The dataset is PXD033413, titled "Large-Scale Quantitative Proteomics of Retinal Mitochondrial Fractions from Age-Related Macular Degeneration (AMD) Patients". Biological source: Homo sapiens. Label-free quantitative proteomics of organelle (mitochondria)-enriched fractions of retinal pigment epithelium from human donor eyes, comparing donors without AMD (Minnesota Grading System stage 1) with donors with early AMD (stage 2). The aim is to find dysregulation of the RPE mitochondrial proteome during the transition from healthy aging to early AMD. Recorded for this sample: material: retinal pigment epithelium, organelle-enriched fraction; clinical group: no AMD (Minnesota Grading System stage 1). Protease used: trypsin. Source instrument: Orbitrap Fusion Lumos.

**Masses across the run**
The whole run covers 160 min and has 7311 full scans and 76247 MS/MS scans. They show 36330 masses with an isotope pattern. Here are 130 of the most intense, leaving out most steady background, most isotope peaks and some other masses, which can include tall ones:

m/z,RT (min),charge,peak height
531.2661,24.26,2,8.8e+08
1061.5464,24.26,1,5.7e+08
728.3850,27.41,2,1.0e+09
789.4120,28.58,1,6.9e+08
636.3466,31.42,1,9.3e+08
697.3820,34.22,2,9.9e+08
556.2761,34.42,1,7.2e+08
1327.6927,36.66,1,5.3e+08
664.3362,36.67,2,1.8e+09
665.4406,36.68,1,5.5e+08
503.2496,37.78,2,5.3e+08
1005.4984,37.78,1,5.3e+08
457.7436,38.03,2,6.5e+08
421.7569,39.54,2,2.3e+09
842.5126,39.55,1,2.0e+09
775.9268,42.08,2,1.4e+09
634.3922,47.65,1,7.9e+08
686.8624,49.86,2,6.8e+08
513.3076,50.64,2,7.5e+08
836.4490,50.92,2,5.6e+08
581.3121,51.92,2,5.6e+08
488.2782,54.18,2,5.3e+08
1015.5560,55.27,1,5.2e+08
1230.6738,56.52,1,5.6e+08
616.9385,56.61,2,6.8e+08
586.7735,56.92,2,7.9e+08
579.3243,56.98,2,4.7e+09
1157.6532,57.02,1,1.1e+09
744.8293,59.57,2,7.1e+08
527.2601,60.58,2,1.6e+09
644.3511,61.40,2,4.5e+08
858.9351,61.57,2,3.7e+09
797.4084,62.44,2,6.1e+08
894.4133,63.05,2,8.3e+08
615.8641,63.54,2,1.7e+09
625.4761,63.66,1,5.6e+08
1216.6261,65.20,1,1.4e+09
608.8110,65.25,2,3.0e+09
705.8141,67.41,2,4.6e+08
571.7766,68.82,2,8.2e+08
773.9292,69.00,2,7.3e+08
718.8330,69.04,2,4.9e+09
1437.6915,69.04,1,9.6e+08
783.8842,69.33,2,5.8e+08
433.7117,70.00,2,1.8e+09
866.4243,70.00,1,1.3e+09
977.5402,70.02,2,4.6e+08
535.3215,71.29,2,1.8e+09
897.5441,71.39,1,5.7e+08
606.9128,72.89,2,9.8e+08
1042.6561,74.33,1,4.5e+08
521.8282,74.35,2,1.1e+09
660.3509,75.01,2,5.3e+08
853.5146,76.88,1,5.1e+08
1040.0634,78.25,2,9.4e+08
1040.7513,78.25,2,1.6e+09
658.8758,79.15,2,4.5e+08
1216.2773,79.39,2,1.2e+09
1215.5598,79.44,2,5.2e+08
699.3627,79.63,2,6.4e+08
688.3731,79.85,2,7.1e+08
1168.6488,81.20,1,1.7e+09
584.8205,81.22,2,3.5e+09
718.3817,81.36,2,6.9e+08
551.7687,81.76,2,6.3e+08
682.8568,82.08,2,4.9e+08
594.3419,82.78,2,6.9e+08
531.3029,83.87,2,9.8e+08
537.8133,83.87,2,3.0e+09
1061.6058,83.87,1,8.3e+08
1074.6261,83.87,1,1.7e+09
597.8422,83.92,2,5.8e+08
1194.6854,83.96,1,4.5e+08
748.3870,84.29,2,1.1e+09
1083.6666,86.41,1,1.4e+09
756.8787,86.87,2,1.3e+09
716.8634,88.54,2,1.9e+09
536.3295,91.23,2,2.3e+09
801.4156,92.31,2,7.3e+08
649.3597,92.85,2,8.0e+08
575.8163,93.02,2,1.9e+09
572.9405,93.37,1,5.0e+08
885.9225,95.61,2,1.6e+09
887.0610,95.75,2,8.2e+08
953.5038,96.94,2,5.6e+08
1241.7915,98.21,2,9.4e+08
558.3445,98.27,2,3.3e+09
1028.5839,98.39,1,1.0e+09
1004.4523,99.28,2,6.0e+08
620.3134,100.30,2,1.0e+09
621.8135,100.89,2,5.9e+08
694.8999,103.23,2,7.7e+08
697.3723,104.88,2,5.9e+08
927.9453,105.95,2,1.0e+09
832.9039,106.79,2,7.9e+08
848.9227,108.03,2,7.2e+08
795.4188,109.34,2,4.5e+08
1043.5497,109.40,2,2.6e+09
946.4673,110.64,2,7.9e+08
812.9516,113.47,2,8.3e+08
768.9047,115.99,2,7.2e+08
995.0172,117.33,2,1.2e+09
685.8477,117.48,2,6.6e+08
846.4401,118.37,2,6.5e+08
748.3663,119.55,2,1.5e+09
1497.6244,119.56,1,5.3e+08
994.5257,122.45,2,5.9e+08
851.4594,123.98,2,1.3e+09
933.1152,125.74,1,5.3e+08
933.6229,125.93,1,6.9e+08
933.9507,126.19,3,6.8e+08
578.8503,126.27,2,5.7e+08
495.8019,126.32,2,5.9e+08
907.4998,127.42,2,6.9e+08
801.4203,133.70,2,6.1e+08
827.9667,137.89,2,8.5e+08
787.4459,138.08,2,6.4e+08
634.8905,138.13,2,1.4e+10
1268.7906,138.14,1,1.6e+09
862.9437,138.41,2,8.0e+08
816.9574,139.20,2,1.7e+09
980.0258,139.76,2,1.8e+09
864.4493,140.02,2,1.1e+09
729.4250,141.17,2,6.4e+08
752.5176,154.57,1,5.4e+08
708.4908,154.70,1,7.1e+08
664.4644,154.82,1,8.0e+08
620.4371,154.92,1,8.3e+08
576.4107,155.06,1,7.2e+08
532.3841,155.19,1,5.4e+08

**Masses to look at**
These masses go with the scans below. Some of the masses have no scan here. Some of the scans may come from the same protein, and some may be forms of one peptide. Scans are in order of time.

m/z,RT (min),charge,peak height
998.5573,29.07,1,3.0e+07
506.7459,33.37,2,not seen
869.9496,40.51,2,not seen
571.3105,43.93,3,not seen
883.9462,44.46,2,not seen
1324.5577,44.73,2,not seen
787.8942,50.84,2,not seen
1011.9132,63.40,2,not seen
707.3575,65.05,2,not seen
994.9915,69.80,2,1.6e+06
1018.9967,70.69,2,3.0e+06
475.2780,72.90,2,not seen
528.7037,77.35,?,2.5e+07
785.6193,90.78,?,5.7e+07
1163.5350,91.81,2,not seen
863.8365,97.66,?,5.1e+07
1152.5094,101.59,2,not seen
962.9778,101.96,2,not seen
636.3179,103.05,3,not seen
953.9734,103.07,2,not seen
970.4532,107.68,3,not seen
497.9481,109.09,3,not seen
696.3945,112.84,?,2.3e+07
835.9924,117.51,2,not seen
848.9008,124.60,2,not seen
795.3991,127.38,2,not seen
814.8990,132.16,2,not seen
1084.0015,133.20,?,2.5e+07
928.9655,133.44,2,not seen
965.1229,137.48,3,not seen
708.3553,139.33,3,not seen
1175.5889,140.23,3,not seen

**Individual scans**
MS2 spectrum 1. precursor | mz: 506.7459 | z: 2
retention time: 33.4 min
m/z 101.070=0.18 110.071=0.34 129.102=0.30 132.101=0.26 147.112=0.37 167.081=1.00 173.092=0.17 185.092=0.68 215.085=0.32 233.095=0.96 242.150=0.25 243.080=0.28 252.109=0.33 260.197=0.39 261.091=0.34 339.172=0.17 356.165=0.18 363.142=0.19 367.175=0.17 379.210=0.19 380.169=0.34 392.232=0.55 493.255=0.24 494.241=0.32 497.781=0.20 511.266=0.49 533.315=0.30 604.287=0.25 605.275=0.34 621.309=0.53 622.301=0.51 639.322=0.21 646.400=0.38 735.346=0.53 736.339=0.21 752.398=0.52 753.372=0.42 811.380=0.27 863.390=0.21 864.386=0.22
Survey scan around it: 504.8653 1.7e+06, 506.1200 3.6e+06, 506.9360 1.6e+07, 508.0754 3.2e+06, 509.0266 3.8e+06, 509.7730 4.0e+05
Explained peaks:
  132.101 y1
  511.266 y4
  639.322 y5
  752.398 y6
  261.091 b2
  242.150 y2-H2O
  493.255 y4-H2O
  494.241 y4-NH3
  622.301 y5-NH3
  243.080 b2-H2O
  356.165 b3-H2O
  863.390 b7-H2O
  233.095 a2
  379.210 LQH internal
  380.169 QHN internal
  101.070 immonium Q
  110.071 immonium H
  864.386 b7-H2O 13C
Interpretation: EMLQHNQL
Probability: 99%

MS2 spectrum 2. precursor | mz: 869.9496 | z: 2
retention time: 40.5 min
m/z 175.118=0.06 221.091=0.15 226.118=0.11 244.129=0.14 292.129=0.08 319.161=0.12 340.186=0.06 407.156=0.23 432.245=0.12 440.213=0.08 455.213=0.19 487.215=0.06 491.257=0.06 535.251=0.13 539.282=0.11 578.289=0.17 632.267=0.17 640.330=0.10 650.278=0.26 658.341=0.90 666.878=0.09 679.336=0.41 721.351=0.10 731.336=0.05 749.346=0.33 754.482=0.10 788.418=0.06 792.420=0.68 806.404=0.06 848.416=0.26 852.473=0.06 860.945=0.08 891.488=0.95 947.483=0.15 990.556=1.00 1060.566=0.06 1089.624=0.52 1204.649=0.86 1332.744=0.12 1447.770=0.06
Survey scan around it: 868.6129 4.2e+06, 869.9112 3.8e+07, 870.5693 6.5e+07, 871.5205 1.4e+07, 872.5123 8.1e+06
Explained peaks:
  175.118 y1
  491.257 y4
  578.289 y5
  679.336 y6
  792.420 y7
  891.488 y8
  990.556 y9
  1089.624 y10
  1204.649 y11
  1332.744 y12
  666.878 y12^2
  1447.770 y13
  788.418 y15^2
  221.091 b2
  292.129 b3
  407.156 b4
  535.251 b5
  650.278 b6
  749.346 b7
  848.416 b8
  947.483 b9
  1060.566 b10
  632.267 b6-H2O
  731.336 b7-H2O
  721.351 a7
  860.945 parent-H2O^2
  244.129 DK internal
Interpretation: YGADKDVVVLTSSQTR
Probability: 99%

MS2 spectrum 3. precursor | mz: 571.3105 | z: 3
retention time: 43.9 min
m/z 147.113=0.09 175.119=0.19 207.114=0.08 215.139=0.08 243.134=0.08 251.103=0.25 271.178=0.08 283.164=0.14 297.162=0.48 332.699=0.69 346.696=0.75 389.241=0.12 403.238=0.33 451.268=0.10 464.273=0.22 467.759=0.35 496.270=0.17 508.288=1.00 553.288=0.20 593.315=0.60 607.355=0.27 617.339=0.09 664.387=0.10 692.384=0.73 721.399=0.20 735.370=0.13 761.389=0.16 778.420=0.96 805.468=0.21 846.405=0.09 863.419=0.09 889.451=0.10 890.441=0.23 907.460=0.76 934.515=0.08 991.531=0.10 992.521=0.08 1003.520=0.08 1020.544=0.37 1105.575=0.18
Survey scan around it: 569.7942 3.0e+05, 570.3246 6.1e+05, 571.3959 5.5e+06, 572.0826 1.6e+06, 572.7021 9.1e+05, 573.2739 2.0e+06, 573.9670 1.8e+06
Explained peaks:
  175.119 y1
  451.268 y3
  508.288 y4
  607.355 y5
  721.399 y6
  778.420 y7
  907.460 y8
  1020.544 y9
  464.273 b4
  593.315 b5
  297.162 b5^2
  692.384 b6
  346.696 b6^2
  805.468 b7
  403.238 b7^2
  934.515 b8
  467.759 b8^2
  991.531 b9
  496.270 b9^2
  1105.575 b10
  553.288 b10^2
  271.178 y2-NH3
  761.389 y7-NH3
  889.451 y8-H2O
  890.441 y8-NH3
  1003.520 y9-NH3
  664.387 a6
  215.139 LE-CO internal
  243.134 LE internal
Interpretation: GLRHEVLEGNVGYLR
Probability: 99%

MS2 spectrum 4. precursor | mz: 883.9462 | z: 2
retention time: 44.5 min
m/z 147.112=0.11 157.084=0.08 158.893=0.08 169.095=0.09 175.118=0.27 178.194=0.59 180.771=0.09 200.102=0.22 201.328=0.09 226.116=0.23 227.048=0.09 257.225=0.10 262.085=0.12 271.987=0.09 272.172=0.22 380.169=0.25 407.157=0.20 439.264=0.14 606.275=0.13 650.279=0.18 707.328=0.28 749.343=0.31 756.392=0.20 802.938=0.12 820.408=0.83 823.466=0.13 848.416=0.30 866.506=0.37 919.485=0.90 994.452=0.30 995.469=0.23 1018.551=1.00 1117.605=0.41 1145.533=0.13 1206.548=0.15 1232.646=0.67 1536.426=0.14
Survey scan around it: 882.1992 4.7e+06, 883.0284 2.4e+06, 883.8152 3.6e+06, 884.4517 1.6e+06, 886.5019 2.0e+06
Explained peaks:
  175.118 y1
  606.275 y5
  707.328 y6
  820.408 y7
  919.485 y8
  1018.551 y9
  1117.605 y10
  1232.646 y11
  407.157 b4
  650.279 b6
  749.343 b7
  848.416 b8
Interpretation: YGADKDVVVLTS[Formyl]SQTR
Probability: 35%
Other candidates: YGADKDVVVLTSS[Formyl]QTR (prob. 35%); YGADKDVVVLTSSQT[Formyl]R (prob. 15%)

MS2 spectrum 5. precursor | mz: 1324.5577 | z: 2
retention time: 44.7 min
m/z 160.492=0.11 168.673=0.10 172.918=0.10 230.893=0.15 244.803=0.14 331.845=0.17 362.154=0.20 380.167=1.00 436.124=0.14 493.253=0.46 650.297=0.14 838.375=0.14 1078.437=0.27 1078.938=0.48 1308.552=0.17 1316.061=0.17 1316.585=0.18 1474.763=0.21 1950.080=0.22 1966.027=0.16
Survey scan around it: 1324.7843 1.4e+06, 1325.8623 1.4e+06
Explained peaks:
  650.297 y6
  838.375 y8
  1078.437 y19^2
  380.167 b3
  493.253 b4
  1078.938 b19^2
  362.154 b3-H2O
  1316.061 parent-NH3^2
Interpretation: NQHIPQYC[Carbamidomethyl]GSC[Carbamidomethyl]WAHASTSAMADR
Probability: 60%

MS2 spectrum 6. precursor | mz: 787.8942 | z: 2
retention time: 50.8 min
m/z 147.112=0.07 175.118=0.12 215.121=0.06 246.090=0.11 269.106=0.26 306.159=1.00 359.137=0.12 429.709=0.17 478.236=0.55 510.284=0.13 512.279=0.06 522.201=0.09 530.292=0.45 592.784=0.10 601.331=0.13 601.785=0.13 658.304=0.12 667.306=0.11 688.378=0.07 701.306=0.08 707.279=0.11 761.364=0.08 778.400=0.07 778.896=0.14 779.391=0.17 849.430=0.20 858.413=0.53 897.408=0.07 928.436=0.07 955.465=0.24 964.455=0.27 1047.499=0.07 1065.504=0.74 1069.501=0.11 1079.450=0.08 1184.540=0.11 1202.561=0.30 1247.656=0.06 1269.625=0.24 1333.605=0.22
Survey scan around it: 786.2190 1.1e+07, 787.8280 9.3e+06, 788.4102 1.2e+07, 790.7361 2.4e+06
Explained peaks:
  175.118 y1
  306.159 y2
  778.400 y6
  849.430 y7
  964.455 y8
  1065.504 y9
  1202.561 y10
  601.785 y10^2
  1333.605 y11
  667.306 y11^2
  510.284 b4
  928.436 b8
  1269.625 b11
  761.364 y6-NH3
  1047.499 y9-H2O
  592.784 y10-H2O^2
  658.304 y11-H2O^2
  778.896 parent-H2O^2
  269.106 MH internal
  779.391 parent-H2O^2 13C
Interpretation: KIMHTDAMIIDMR
Probability: 99%

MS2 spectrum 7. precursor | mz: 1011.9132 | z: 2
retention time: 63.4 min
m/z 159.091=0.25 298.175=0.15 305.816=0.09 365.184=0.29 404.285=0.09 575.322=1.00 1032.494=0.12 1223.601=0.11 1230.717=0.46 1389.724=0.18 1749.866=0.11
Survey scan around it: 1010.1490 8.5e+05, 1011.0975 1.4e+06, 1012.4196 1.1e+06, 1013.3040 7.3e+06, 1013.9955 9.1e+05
Explained peaks:
  365.184 y3
  575.322 y5
  1032.494 y9
  298.175 PIS internal
  159.091 immonium W
Interpretation: WDSDNDEENEDVPISMK
Probability: 60%

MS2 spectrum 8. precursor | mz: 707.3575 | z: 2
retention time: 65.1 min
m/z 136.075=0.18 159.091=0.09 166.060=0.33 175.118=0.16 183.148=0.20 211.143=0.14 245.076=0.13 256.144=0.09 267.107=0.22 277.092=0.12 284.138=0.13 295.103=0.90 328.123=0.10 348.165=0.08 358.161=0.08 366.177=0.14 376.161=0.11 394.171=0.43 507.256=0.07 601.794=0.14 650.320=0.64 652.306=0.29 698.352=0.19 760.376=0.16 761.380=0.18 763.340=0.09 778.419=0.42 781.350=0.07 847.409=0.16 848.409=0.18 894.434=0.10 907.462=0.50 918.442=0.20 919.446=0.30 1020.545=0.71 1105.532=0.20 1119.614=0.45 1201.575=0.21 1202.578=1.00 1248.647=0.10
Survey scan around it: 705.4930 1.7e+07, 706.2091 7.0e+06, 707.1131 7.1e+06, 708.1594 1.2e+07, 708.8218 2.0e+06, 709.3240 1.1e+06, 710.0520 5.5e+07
Compared with scan 3, the neutral mass is about 298.21 Da lighter. The peaks in common include scan 3's y1, y7, y8 and y9. Shifted by that mass: that scan's b4 to 166.060 (b1 here), b5 to 295.103 (b2 here), b6 to 394.171 (b3 here), b7 to 507.256 (b4 here).
Explained peaks:
  175.118 y1
  778.419 y7
  907.462 y8
  1020.545 y9
  1119.614 y10
  1248.647 y11
  166.060 b1
  295.103 b2
  394.171 b3
  507.256 b4
  277.092 b2-H2O
  376.161 b3-H2O
  267.107 a2
  366.177 a3
  698.352 parent-H2O^2
  136.075 immonium Y
Interpretation: [Formyl]-HEVLEGNVGYLR
Probability: 85%

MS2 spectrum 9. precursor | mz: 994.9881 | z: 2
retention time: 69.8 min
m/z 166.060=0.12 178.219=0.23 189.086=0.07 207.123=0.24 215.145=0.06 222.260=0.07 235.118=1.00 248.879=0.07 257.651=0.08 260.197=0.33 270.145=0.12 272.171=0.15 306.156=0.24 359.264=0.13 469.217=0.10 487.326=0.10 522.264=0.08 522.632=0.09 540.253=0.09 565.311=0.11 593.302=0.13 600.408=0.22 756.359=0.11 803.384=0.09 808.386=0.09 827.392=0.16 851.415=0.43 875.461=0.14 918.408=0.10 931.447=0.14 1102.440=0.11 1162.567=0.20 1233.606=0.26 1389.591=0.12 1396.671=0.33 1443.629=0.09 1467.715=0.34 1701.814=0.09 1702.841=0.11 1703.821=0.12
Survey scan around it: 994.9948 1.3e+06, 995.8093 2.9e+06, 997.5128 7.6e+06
Explained peaks:
  260.197 y2
  359.264 y3
  487.326 y5
  600.408 y6
  875.461 y8
  1162.567 y11
  1233.606 y12
  1396.671 y13
  1467.715 y14
  1701.814 y16
  851.415 y16^2
  189.086 b2
  522.264 b5
  593.302 b6
  756.359 b7
  827.392 b8
  1389.591 b13
  270.145 b3-H2O
  565.311 a6
  207.123 PH-CO internal
  235.118 PH internal
  306.156 PHA internal
  469.217 PHAY internal
  540.253 PHAYA internal
Interpretation: STVPHAYATADC[Carbamidomethyl]DLGAVLK
Probability: 99%

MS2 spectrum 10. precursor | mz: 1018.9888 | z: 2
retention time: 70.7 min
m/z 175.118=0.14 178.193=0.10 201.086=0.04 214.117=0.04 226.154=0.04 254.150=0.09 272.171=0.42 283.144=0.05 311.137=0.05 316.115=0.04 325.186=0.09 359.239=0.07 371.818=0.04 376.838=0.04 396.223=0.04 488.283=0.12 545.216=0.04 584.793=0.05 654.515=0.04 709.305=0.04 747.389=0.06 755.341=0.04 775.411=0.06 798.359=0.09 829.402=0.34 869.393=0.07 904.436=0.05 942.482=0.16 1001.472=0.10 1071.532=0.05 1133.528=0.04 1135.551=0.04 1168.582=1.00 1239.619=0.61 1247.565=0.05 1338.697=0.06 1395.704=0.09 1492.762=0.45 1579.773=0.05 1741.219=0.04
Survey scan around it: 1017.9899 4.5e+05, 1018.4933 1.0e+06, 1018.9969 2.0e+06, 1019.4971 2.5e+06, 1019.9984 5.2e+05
Explained peaks:
  175.118 y1
  359.239 y3
  488.283 y4
  829.402 y7
  942.482 y8
  1071.532 y9
  1168.582 y10
  584.793 y10^2
  1239.619 y11
  1338.697 y12
  1395.704 y13
  1492.762 y14
  1579.773 y15
  214.117 b3
  545.216 b6
  798.359 b9
  869.393 b10
  201.086 AE internal
  254.150 PGV internal
  316.115 AED internal
  325.186 PGVA internal
Interpretation: AAAEDSPGVAPELPEDEAIR
Probability: 99%

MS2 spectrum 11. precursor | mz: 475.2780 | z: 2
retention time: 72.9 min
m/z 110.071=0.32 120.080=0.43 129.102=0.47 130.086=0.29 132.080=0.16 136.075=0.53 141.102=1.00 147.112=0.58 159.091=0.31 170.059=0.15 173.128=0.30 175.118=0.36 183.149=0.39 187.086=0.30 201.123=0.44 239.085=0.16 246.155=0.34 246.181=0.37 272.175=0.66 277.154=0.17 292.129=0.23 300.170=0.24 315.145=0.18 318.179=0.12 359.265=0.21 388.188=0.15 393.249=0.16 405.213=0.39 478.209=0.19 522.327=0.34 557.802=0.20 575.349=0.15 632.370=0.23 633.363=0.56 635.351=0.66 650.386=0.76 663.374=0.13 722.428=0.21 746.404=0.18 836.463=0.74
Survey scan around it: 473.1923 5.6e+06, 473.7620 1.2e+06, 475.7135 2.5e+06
Explained peaks:
  147.112 y1
  246.181 y2
  359.265 y3
  522.327 y4
  650.386 y5
  836.463 y6
  300.170 b2
  129.102 y1-H2O
  130.086 y1-NH3
  633.363 y5-NH3
  272.175 a2
  277.154 YL internal
  292.129 QY internal
  315.145 WQ internal
  405.213 QYL internal
  478.209 WQY internal
  136.075 immonium Y
  159.091 immonium W
Interpretation: LWQYLVK
Probability: 99%

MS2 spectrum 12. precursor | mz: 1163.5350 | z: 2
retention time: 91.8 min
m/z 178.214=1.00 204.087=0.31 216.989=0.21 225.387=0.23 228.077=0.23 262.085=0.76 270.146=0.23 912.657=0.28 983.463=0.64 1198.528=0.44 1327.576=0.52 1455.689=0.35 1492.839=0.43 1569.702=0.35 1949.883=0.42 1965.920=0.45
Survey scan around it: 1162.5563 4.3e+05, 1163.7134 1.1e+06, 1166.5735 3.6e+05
Explained peaks:
  1198.528 y9
  1327.576 y10
  1455.689 y11
  1569.702 y12
  1965.920 y16
  983.463 y16^2
  262.085 b2
Interpretation: TC[Carbamidomethyl]VPADINKEEEFVEEFNR
Probability: 90%

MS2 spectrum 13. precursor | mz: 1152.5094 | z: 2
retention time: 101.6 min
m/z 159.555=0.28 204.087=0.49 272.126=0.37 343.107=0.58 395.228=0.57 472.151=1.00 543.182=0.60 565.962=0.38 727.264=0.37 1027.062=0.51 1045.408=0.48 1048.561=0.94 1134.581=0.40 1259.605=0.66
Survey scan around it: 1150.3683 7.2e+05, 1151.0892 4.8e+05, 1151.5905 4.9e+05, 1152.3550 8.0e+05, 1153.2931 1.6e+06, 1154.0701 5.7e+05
Explained peaks:
  395.228 y3
  1259.605 y10
  343.107 b3
  472.151 b4
  543.182 b5
  1045.408 b9
  272.126 AEA internal
Interpretation: [Gln->pyro-Glu]-QC[Carbamidomethyl]AEAVDKC[Carbamidomethyl]PMC[Carbamidomethyl]YTVITFK
Probability: 90%

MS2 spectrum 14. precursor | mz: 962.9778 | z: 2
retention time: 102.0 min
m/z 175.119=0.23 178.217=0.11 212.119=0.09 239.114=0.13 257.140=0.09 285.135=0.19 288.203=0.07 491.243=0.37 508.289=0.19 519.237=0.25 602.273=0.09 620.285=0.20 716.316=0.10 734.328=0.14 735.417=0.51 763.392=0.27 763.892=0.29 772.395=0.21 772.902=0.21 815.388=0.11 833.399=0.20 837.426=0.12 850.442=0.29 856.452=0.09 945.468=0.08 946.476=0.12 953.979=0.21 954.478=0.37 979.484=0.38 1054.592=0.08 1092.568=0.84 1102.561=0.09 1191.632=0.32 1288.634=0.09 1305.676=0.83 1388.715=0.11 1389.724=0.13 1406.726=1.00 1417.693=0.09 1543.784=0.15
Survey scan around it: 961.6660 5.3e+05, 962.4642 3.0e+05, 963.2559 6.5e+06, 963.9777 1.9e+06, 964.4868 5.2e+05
Explained peaks:
  175.119 y1
  288.203 y2
  508.289 y4
  735.417 y6
  850.442 y7
  979.484 y8
  1092.568 y9
  1191.632 y10
  1305.676 y11
  1406.726 y12
  1543.784 y13
  772.395 y13^2
  519.237 b4
  620.285 b5
  734.328 b6
  833.399 b7
  946.476 b8
  1417.693 b12
  1388.715 y12-H2O
  763.392 y13-H2O^2
  763.892 y13-NH3^2
  837.426 y14-NH3^2
  602.273 b5-H2O
  716.316 b6-H2O
  815.388 b7-H2O
  491.243 a4
  953.979 parent-H2O^2
  954.478 parent-NH3^2
  239.114 HT internal
  257.140 FH-CO internal
  285.135 FH internal
  772.902 y13^2 13C
  1389.724 y12-H2O 13C
Interpretation: FSFHTNVLEDNIGYLR
Probability: 99%

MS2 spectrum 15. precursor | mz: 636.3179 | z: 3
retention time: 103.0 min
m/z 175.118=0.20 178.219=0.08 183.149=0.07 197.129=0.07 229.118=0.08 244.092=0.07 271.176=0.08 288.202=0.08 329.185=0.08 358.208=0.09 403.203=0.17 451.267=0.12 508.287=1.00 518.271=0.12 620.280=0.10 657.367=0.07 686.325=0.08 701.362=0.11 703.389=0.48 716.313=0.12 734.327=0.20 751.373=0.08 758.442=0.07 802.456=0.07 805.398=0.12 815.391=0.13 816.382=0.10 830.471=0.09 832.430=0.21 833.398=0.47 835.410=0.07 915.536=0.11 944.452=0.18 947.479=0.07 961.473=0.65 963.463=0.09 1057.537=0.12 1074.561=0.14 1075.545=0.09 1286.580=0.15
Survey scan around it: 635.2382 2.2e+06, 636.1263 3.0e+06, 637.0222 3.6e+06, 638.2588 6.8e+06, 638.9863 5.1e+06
Relative to scan 14, this peptide measures about 18.01 Da lighter. The peaks in common include that scan's b5, b6, b7, y1, y2 and y4. Shifted by that mass: that scan's y7 to 832.430, y8 to 961.473, y9 to 1074.561.
Explained peaks:
  175.118 y1
  288.202 y2
  451.267 y3
  508.287 y4
  832.430 y7
  961.473 y8
  1074.561 y9
  620.280 b5
  734.327 b6
  833.398 b7
  1286.580 b11
  271.176 y2-NH3
  944.452 y8-NH3
  1057.537 y9-NH3
  716.313 b6-H2O
  815.391 b7-H2O
  805.398 a7
Interpretation: FSFHTNVLED[Dehydrated]NIGYLR
Probability: 85%

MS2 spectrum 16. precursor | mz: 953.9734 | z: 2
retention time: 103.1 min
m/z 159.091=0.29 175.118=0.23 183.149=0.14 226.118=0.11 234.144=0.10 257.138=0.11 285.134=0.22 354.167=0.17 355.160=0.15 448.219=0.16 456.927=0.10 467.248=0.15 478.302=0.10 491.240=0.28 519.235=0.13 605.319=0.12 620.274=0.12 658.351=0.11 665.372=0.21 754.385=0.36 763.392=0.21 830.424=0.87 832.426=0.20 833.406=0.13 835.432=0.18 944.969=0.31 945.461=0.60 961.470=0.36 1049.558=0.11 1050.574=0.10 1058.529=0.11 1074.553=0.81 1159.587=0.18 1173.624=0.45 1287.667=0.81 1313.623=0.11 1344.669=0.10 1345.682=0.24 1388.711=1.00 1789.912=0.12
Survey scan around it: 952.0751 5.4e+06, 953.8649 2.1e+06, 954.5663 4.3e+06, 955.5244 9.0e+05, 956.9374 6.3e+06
The same neutral mass as scan 15, at another charge and at about the same time. Recurring here: that scan's b5, y1, y7, y8 and y9.
Explained peaks:
  175.118 y1
  832.426 y7
  961.470 y8
  1074.553 y9
  1173.624 y10
  1287.667 y11
  1388.711 y12
  763.392 y13^2
  519.235 b4
  620.274 b5
  754.385 y13-H2O^2
  491.240 a4
  944.969 parent-H2O^2
  945.461 parent-NH3^2
  257.138 FH-CO internal
  285.134 FH internal
  448.219 NIGY internal
Interpretation: FSFHTNVLED[Dehydrated]NIGYLR
Probability: 80%

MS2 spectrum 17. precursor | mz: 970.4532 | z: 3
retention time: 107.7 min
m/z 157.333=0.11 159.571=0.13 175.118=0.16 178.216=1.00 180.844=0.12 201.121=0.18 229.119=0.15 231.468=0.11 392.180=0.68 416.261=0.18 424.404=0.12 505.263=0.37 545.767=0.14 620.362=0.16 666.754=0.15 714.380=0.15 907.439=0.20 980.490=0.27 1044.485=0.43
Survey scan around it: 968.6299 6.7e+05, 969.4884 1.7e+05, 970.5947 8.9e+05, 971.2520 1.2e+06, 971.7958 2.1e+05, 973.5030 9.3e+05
Explained peaks:
  175.118 y1
  416.261 y3
  1044.485 y8
  229.119 b2
  392.180 b3
  505.263 b4
  980.490 y8-CH4SO
  201.121 a2
Interpretation: DLYILMSHTSGSAAEAFAHTM[Oxidation]QDLQR
Probability: 90%

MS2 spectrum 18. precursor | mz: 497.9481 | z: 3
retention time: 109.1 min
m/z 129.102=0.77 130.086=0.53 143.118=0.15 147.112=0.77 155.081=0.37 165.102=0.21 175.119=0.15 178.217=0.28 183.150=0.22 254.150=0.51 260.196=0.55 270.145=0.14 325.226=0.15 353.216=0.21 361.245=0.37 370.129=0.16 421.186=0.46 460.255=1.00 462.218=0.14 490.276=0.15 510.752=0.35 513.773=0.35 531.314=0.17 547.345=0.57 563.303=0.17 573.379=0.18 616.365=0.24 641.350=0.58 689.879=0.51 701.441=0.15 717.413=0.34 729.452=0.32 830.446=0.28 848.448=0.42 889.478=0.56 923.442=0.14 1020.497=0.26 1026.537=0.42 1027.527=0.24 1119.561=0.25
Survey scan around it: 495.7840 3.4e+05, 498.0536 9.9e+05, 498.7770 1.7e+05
Explained peaks:
  147.112 y1
  260.196 y2
  616.365 y5
  729.452 y6
  889.478 y7
  1026.537 y8
  513.773 y8^2
  563.303 y9^2
  641.350 y11^2
  689.879 y12^2
  460.255 y12^3
  129.102 y1-H2O
  130.086 y1-NH3
  183.150 a2
  254.150 PGV internal
  353.216 PGVV internal
  490.276 PGVVH internal
Interpretation: LPGVVHC[Carbamidomethyl]LQEVLK
Probability: 99%

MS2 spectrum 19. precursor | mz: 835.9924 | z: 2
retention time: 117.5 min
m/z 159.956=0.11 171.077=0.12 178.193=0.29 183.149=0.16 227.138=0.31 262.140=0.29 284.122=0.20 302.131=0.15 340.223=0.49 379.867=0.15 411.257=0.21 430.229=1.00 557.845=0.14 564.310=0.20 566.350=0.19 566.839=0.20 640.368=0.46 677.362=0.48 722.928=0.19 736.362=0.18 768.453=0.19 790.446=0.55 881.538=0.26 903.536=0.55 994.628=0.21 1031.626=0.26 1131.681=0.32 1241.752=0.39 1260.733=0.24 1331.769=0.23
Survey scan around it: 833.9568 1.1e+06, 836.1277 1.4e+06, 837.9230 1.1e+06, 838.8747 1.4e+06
Explained peaks:
  262.140 y2
  430.229 y4
  640.368 y6
  768.453 y7
  881.538 y8
  994.628 y9
  1131.681 y10
  566.350 y10^2
  1260.733 y11
  1331.769 y12
  722.928 y13^2
  227.138 b2
  340.223 b3
  411.257 b4
  677.362 b6
  790.446 b7
  903.536 b8
  1031.626 b9
  1241.752 b11
  284.122 PAD internal
Interpretation: [Acetyl]-ALLAEHLLKPLPADK
Probability: 99%

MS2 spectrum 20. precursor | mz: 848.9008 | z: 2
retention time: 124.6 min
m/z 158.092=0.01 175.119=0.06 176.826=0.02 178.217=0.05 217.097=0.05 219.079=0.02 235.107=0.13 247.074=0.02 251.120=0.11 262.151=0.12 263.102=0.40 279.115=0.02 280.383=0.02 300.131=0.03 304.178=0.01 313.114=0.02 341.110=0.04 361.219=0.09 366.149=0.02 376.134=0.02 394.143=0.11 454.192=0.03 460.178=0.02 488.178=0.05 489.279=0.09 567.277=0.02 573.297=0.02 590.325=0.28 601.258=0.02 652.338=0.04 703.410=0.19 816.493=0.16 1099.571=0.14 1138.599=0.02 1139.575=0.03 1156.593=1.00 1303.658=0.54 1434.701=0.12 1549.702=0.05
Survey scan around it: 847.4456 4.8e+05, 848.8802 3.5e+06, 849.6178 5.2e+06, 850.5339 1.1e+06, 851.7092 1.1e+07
Explained peaks:
  175.119 y1
  262.151 y2
  361.219 y3
  489.279 y4
  590.325 y5
  703.410 y6
  816.493 y7
  1099.571 y10
  1156.593 y11
  1303.658 y12
  652.338 y12^2
  1434.701 y13
  263.102 b2
  394.143 b3
  158.092 y1-NH3
  573.297 y5-NH3
  1139.575 y11-NH3
  376.134 b3-H2O
  235.107 a2
  366.149 a3
  219.079 DM-CO internal
  247.074 DM internal
  251.120 MF-CO internal
  279.115 MF internal
  341.110 GD[Dehydrated]GE internal
Interpretation: FDMFGD[Dehydrated]GELLTQVSR
Probability: 80%
Other candidates: FDMFGDGE[Dehydrated]LLTQVSR (prob. 5%)

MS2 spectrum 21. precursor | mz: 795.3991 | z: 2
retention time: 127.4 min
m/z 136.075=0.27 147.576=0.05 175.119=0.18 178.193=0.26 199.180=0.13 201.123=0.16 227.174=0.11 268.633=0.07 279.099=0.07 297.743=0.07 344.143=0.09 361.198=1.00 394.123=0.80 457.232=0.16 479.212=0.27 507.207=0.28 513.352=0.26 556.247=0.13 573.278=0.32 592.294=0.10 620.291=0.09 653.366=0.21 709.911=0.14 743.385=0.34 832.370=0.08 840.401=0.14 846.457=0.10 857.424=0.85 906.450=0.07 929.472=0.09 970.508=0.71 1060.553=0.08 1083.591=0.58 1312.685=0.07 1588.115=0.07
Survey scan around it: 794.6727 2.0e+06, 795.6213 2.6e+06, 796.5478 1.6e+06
Explained peaks:
  175.119 y1
  361.198 y2
  573.278 y4
  743.385 y6
  857.424 y7
  970.508 y8
  1083.591 y9
  279.099 b2
  394.123 b3
  507.207 b4
  620.291 b5
  556.247 y4-NH3
  840.401 y7-NH3
  479.212 a4
  592.294 a5
  199.180 IL-CO internal
  227.174 IL internal
  344.143 DDI internal
  457.232 DDIL internal
  136.075 immonium Y
Interpretation: YDDILINGLPDWR
Probability: 99%

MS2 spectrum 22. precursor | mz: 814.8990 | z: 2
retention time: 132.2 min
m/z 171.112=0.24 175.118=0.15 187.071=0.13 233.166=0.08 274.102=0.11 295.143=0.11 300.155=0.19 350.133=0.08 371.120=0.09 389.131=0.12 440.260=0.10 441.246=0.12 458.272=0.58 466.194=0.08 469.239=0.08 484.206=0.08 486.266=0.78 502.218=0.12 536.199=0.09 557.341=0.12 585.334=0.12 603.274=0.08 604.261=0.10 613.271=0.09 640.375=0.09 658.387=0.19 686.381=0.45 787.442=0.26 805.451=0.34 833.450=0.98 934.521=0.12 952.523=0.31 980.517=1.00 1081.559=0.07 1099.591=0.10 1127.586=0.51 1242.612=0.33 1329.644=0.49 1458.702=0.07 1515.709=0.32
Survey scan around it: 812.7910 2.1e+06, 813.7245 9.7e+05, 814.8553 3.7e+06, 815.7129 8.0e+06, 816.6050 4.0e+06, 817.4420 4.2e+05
Explained peaks:
  175.118 y1
  486.266 y4
  585.334 y5
  686.381 y6
  833.450 y7
  980.517 y8
  1127.586 y9
  1242.612 y10
  1329.644 y11
  1515.709 y13
  171.112 b2
  300.155 b3
  502.218 b5
  469.239 y4-NH3
  484.206 b5-H2O
  187.071 GE internal
  274.102 GES internal
  295.143 FF internal
  350.133 SDF internal
  389.131 GESD internal
Interpretation: IGESDFFFTVPVS[Formyl]R
Probability: 60%
Other candidates: IGESDFFFT[Formyl]VPVSR (prob. 20%)

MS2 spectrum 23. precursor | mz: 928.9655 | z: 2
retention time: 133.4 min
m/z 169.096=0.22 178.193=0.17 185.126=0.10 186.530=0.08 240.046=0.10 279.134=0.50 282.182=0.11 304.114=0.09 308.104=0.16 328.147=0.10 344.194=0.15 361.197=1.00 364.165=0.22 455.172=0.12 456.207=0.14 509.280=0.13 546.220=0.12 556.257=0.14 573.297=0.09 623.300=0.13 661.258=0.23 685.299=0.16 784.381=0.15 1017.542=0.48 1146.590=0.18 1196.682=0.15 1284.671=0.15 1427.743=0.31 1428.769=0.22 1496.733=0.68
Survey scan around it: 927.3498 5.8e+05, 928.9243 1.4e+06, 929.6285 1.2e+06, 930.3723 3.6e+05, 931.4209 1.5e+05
Compared with scan 21, this peptide measures about 267.13 Da heavier. The peaks in common include that scan's y2. Moved by the same mass: scan 21's b2 to 546.220 (b4 here), b3 to 661.258 (b5 here).
Explained peaks:
  361.197 y2
  1196.682 y10
  546.220 b4
  661.258 b5
  1284.671 b11
  1496.733 b13
  556.257 y4-NH3
Interpretation: [Gln->pyro-Glu]-QRYDDILINGLPDWR
Probability: 90%

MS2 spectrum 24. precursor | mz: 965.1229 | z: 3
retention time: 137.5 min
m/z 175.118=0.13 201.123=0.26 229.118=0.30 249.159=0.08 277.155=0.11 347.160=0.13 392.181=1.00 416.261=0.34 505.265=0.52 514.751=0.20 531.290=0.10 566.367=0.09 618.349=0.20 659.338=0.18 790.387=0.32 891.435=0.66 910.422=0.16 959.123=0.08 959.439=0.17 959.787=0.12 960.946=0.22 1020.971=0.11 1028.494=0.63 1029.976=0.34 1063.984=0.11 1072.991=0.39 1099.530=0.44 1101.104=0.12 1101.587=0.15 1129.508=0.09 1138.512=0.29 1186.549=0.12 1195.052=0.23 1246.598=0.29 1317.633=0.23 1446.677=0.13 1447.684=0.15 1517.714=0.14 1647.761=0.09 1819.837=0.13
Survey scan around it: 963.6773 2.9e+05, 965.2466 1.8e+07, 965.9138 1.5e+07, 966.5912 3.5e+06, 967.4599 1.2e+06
Compared with scan 17, the neutral mass is about 15.99 Da lighter. Shared peaks include scan 17's b2, b3, b4, y1 and y3. Moved by the same mass: scan 17's y8 to 1028.494.
Explained peaks:
  175.118 y1
  416.261 y3
  531.290 y4
  790.387 y6
  891.435 y7
  1028.494 y8
  514.751 y8^2
  1099.530 y9
  1246.598 y10
  1317.633 y11
  1446.677 y12
  1517.714 y13
  1819.837 y17
  910.422 y17^2
  960.946 y18^2
  1072.991 y20^2
  1138.512 y21^2
  1195.052 y22^2
  229.118 b2
  392.181 b3
  505.265 b4
  618.349 b5
  1447.684 b14
  1647.761 b16
  1020.971 y19-NH3^2
  1063.984 y20-H2O^2
  1129.508 y21-H2O^2
  1186.549 y22-NH3^2
  201.123 a2
  959.123 parent-H2O^3
  249.159 LY-CO internal
  277.155 LY internal
Interpretation: DLYILMSHTSGSAAEAFAHTMQDLQR
Probability: 99%

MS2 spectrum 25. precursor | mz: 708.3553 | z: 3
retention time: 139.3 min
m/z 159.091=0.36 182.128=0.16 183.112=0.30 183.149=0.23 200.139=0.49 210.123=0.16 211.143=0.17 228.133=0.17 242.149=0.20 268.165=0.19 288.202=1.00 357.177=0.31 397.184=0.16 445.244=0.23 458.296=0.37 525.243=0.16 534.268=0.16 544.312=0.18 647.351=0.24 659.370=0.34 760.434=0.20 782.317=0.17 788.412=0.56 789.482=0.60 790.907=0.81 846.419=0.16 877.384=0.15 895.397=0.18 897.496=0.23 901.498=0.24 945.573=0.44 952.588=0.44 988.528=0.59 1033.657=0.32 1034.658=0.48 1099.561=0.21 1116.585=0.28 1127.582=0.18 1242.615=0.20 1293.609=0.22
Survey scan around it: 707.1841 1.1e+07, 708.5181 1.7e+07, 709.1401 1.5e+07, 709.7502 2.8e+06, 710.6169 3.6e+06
Explained peaks:
  288.202 y2
  534.268 y4
  647.351 y5
  760.434 y6
  897.496 y7
  1127.582 y9
  1242.615 y10
  790.907 y13^2
  228.133 b2
  846.419 y14-H2O^2
  210.123 b2-H2O
  397.184 b3-NH3
  525.243 b4-H2O
  200.139 a2
  357.177 LQD internal
  159.091 immonium W
Interpretation: QVWEPLQDTEHLIMDLR
Probability: 99%
Likely co-fragmented peptide: TTSFC[Carbamidomethyl]NALIQSLESNPLTK (3+, m/z 708.69): y4 458.296, y6 659.370, y7 788.412, b8 895.397, y8 901.498, y9 988.528, y10 1116.585

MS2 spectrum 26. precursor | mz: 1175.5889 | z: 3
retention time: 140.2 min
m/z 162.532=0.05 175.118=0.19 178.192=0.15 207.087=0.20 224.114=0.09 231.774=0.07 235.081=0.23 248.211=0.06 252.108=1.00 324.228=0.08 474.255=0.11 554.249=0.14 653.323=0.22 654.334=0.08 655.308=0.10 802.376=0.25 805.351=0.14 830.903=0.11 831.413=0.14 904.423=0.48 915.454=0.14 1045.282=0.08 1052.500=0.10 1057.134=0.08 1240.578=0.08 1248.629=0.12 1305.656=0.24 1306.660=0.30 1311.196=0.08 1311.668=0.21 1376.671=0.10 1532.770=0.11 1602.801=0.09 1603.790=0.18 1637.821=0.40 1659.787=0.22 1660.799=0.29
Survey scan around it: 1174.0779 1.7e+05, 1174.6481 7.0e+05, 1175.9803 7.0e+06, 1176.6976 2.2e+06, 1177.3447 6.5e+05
Explained peaks:
  175.118 y1
  554.249 y4
  655.308 y5
  802.376 y6
  915.454 y7
  1052.500 y8
  1248.629 y10
  1305.656 y11
  653.323 y11^2
  1376.671 y12
  1602.801 y14
  1659.787 y15
  1311.196 y23^2
  252.108 b2
  805.351 b9
  904.423 b10
  235.081 b2-NH3
  224.114 a2
  324.228 PLL internal
  1306.660 y11 13C
  1603.790 y14 13C
  1660.799 y15 13C
Interpretation: HNPGGPSSAVPLLLSYFQGPEAGPVHLFTTYDR
Probability: 90%

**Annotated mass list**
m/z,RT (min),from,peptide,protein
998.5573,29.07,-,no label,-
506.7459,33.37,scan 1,EMLQHNQL,RBP3
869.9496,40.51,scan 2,YGADKDVVVLTSSQTR,RBP3
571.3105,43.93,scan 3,GLRHEVLEGNVGYLR,RBP3
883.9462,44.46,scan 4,YGADKDVVVLTS[Formyl]SQTR (site uncertain),RBP3
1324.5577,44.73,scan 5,NQHIPQYC[Carbamidomethyl]GSC[Carbamidomethyl]WAHASTSAMADR (uncertain),"CTSZ, if the peptide is right"
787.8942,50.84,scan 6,KIMHTDAMIIDMR,RBP3
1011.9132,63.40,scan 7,WDSDNDEENEDVPISMK (uncertain),"DMXL1, if the peptide is right"
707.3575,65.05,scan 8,[Formyl]-HEVLEGNVGYLR,RBP3
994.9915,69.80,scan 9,STVPHAYATADC[Carbamidomethyl]DLGAVLK,PDHX
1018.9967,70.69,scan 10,AAAEDSPGVAPELPEDEAIR,RBP3
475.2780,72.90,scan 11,LWQYLVK,DMXL1
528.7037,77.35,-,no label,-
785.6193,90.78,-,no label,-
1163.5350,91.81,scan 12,TC[Carbamidomethyl]VPADINKEEEFVEEFNR,XIAP
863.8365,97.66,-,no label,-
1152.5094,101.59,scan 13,[Gln->pyro-Glu]-QC[Carbamidomethyl]AEAVDKC[Carbamidomethyl]PMC[Carbamidomethyl]YTVITFK,XIAP
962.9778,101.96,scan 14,FSFHTNVLEDNIGYLR,RBP3
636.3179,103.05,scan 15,FSFHTNVLED[Dehydrated]NIGYLR,RBP3
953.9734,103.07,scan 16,FSFHTNVLED[Dehydrated]NIGYLR (uncertain),"RBP3, if the peptide is right"
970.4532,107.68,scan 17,DLYILMSHTSGSAAEAFAHTM[Oxidation]QDLQR,RBP3
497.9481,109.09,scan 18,LPGVVHC[Carbamidomethyl]LQEVLK,RBP3
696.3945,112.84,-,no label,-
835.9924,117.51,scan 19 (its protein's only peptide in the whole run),[Acetyl]-ALLAEHLLKPLPADK,GLTP (rests on one peptide)
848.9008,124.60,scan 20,FDMFGD[Dehydrated]GELLTQVSR (site uncertain),RBP3
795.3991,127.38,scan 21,YDDILINGLPDWR,DNAJC1
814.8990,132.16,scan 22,IGESDFFFTVPVS[Formyl]R (uncertain),"RBP3, if the peptide is right"
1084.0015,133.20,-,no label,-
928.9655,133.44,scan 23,[Gln->pyro-Glu]-QRYDDILINGLPDWR,DNAJC1
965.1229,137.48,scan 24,DLYILMSHTSGSAAEAFAHTMQDLQR,RBP3
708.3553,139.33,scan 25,QVWEPLQDTEHLIMDLR,RBP3
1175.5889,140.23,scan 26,HNPGGPSSAVPLLLSYFQGPEAGPVHLFTTYDR,RBP3

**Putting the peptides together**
- Scans 1, 2, 3, 4, 6, 8, 10, 14, 15, 17, 18, 20, 24, 25 and 26: 12 peptides of Retinol-binding protein 3 (RBP3, P10745). These scans cover residues 120-134, 221-236, 326-338, 403-422, 463-512, 839-864, 1031-1061, 1070-1082 and 1228-1235 of its 1247 residues. Scans 16 and 22 may belong here too.
- Scans 12 and 13: 2 peptides of E3 ubiquitin-protein ligase XIAP (XIAP, P98170). These scans cover residues 11-29 and 473-491 of its 497 residues.
- Scans 21 and 23: 2 peptides of DnaJ homolog subfamily C member 1 (DNAJC1, Q96KC8). These scans cover residues 123-137 of its 554 residues.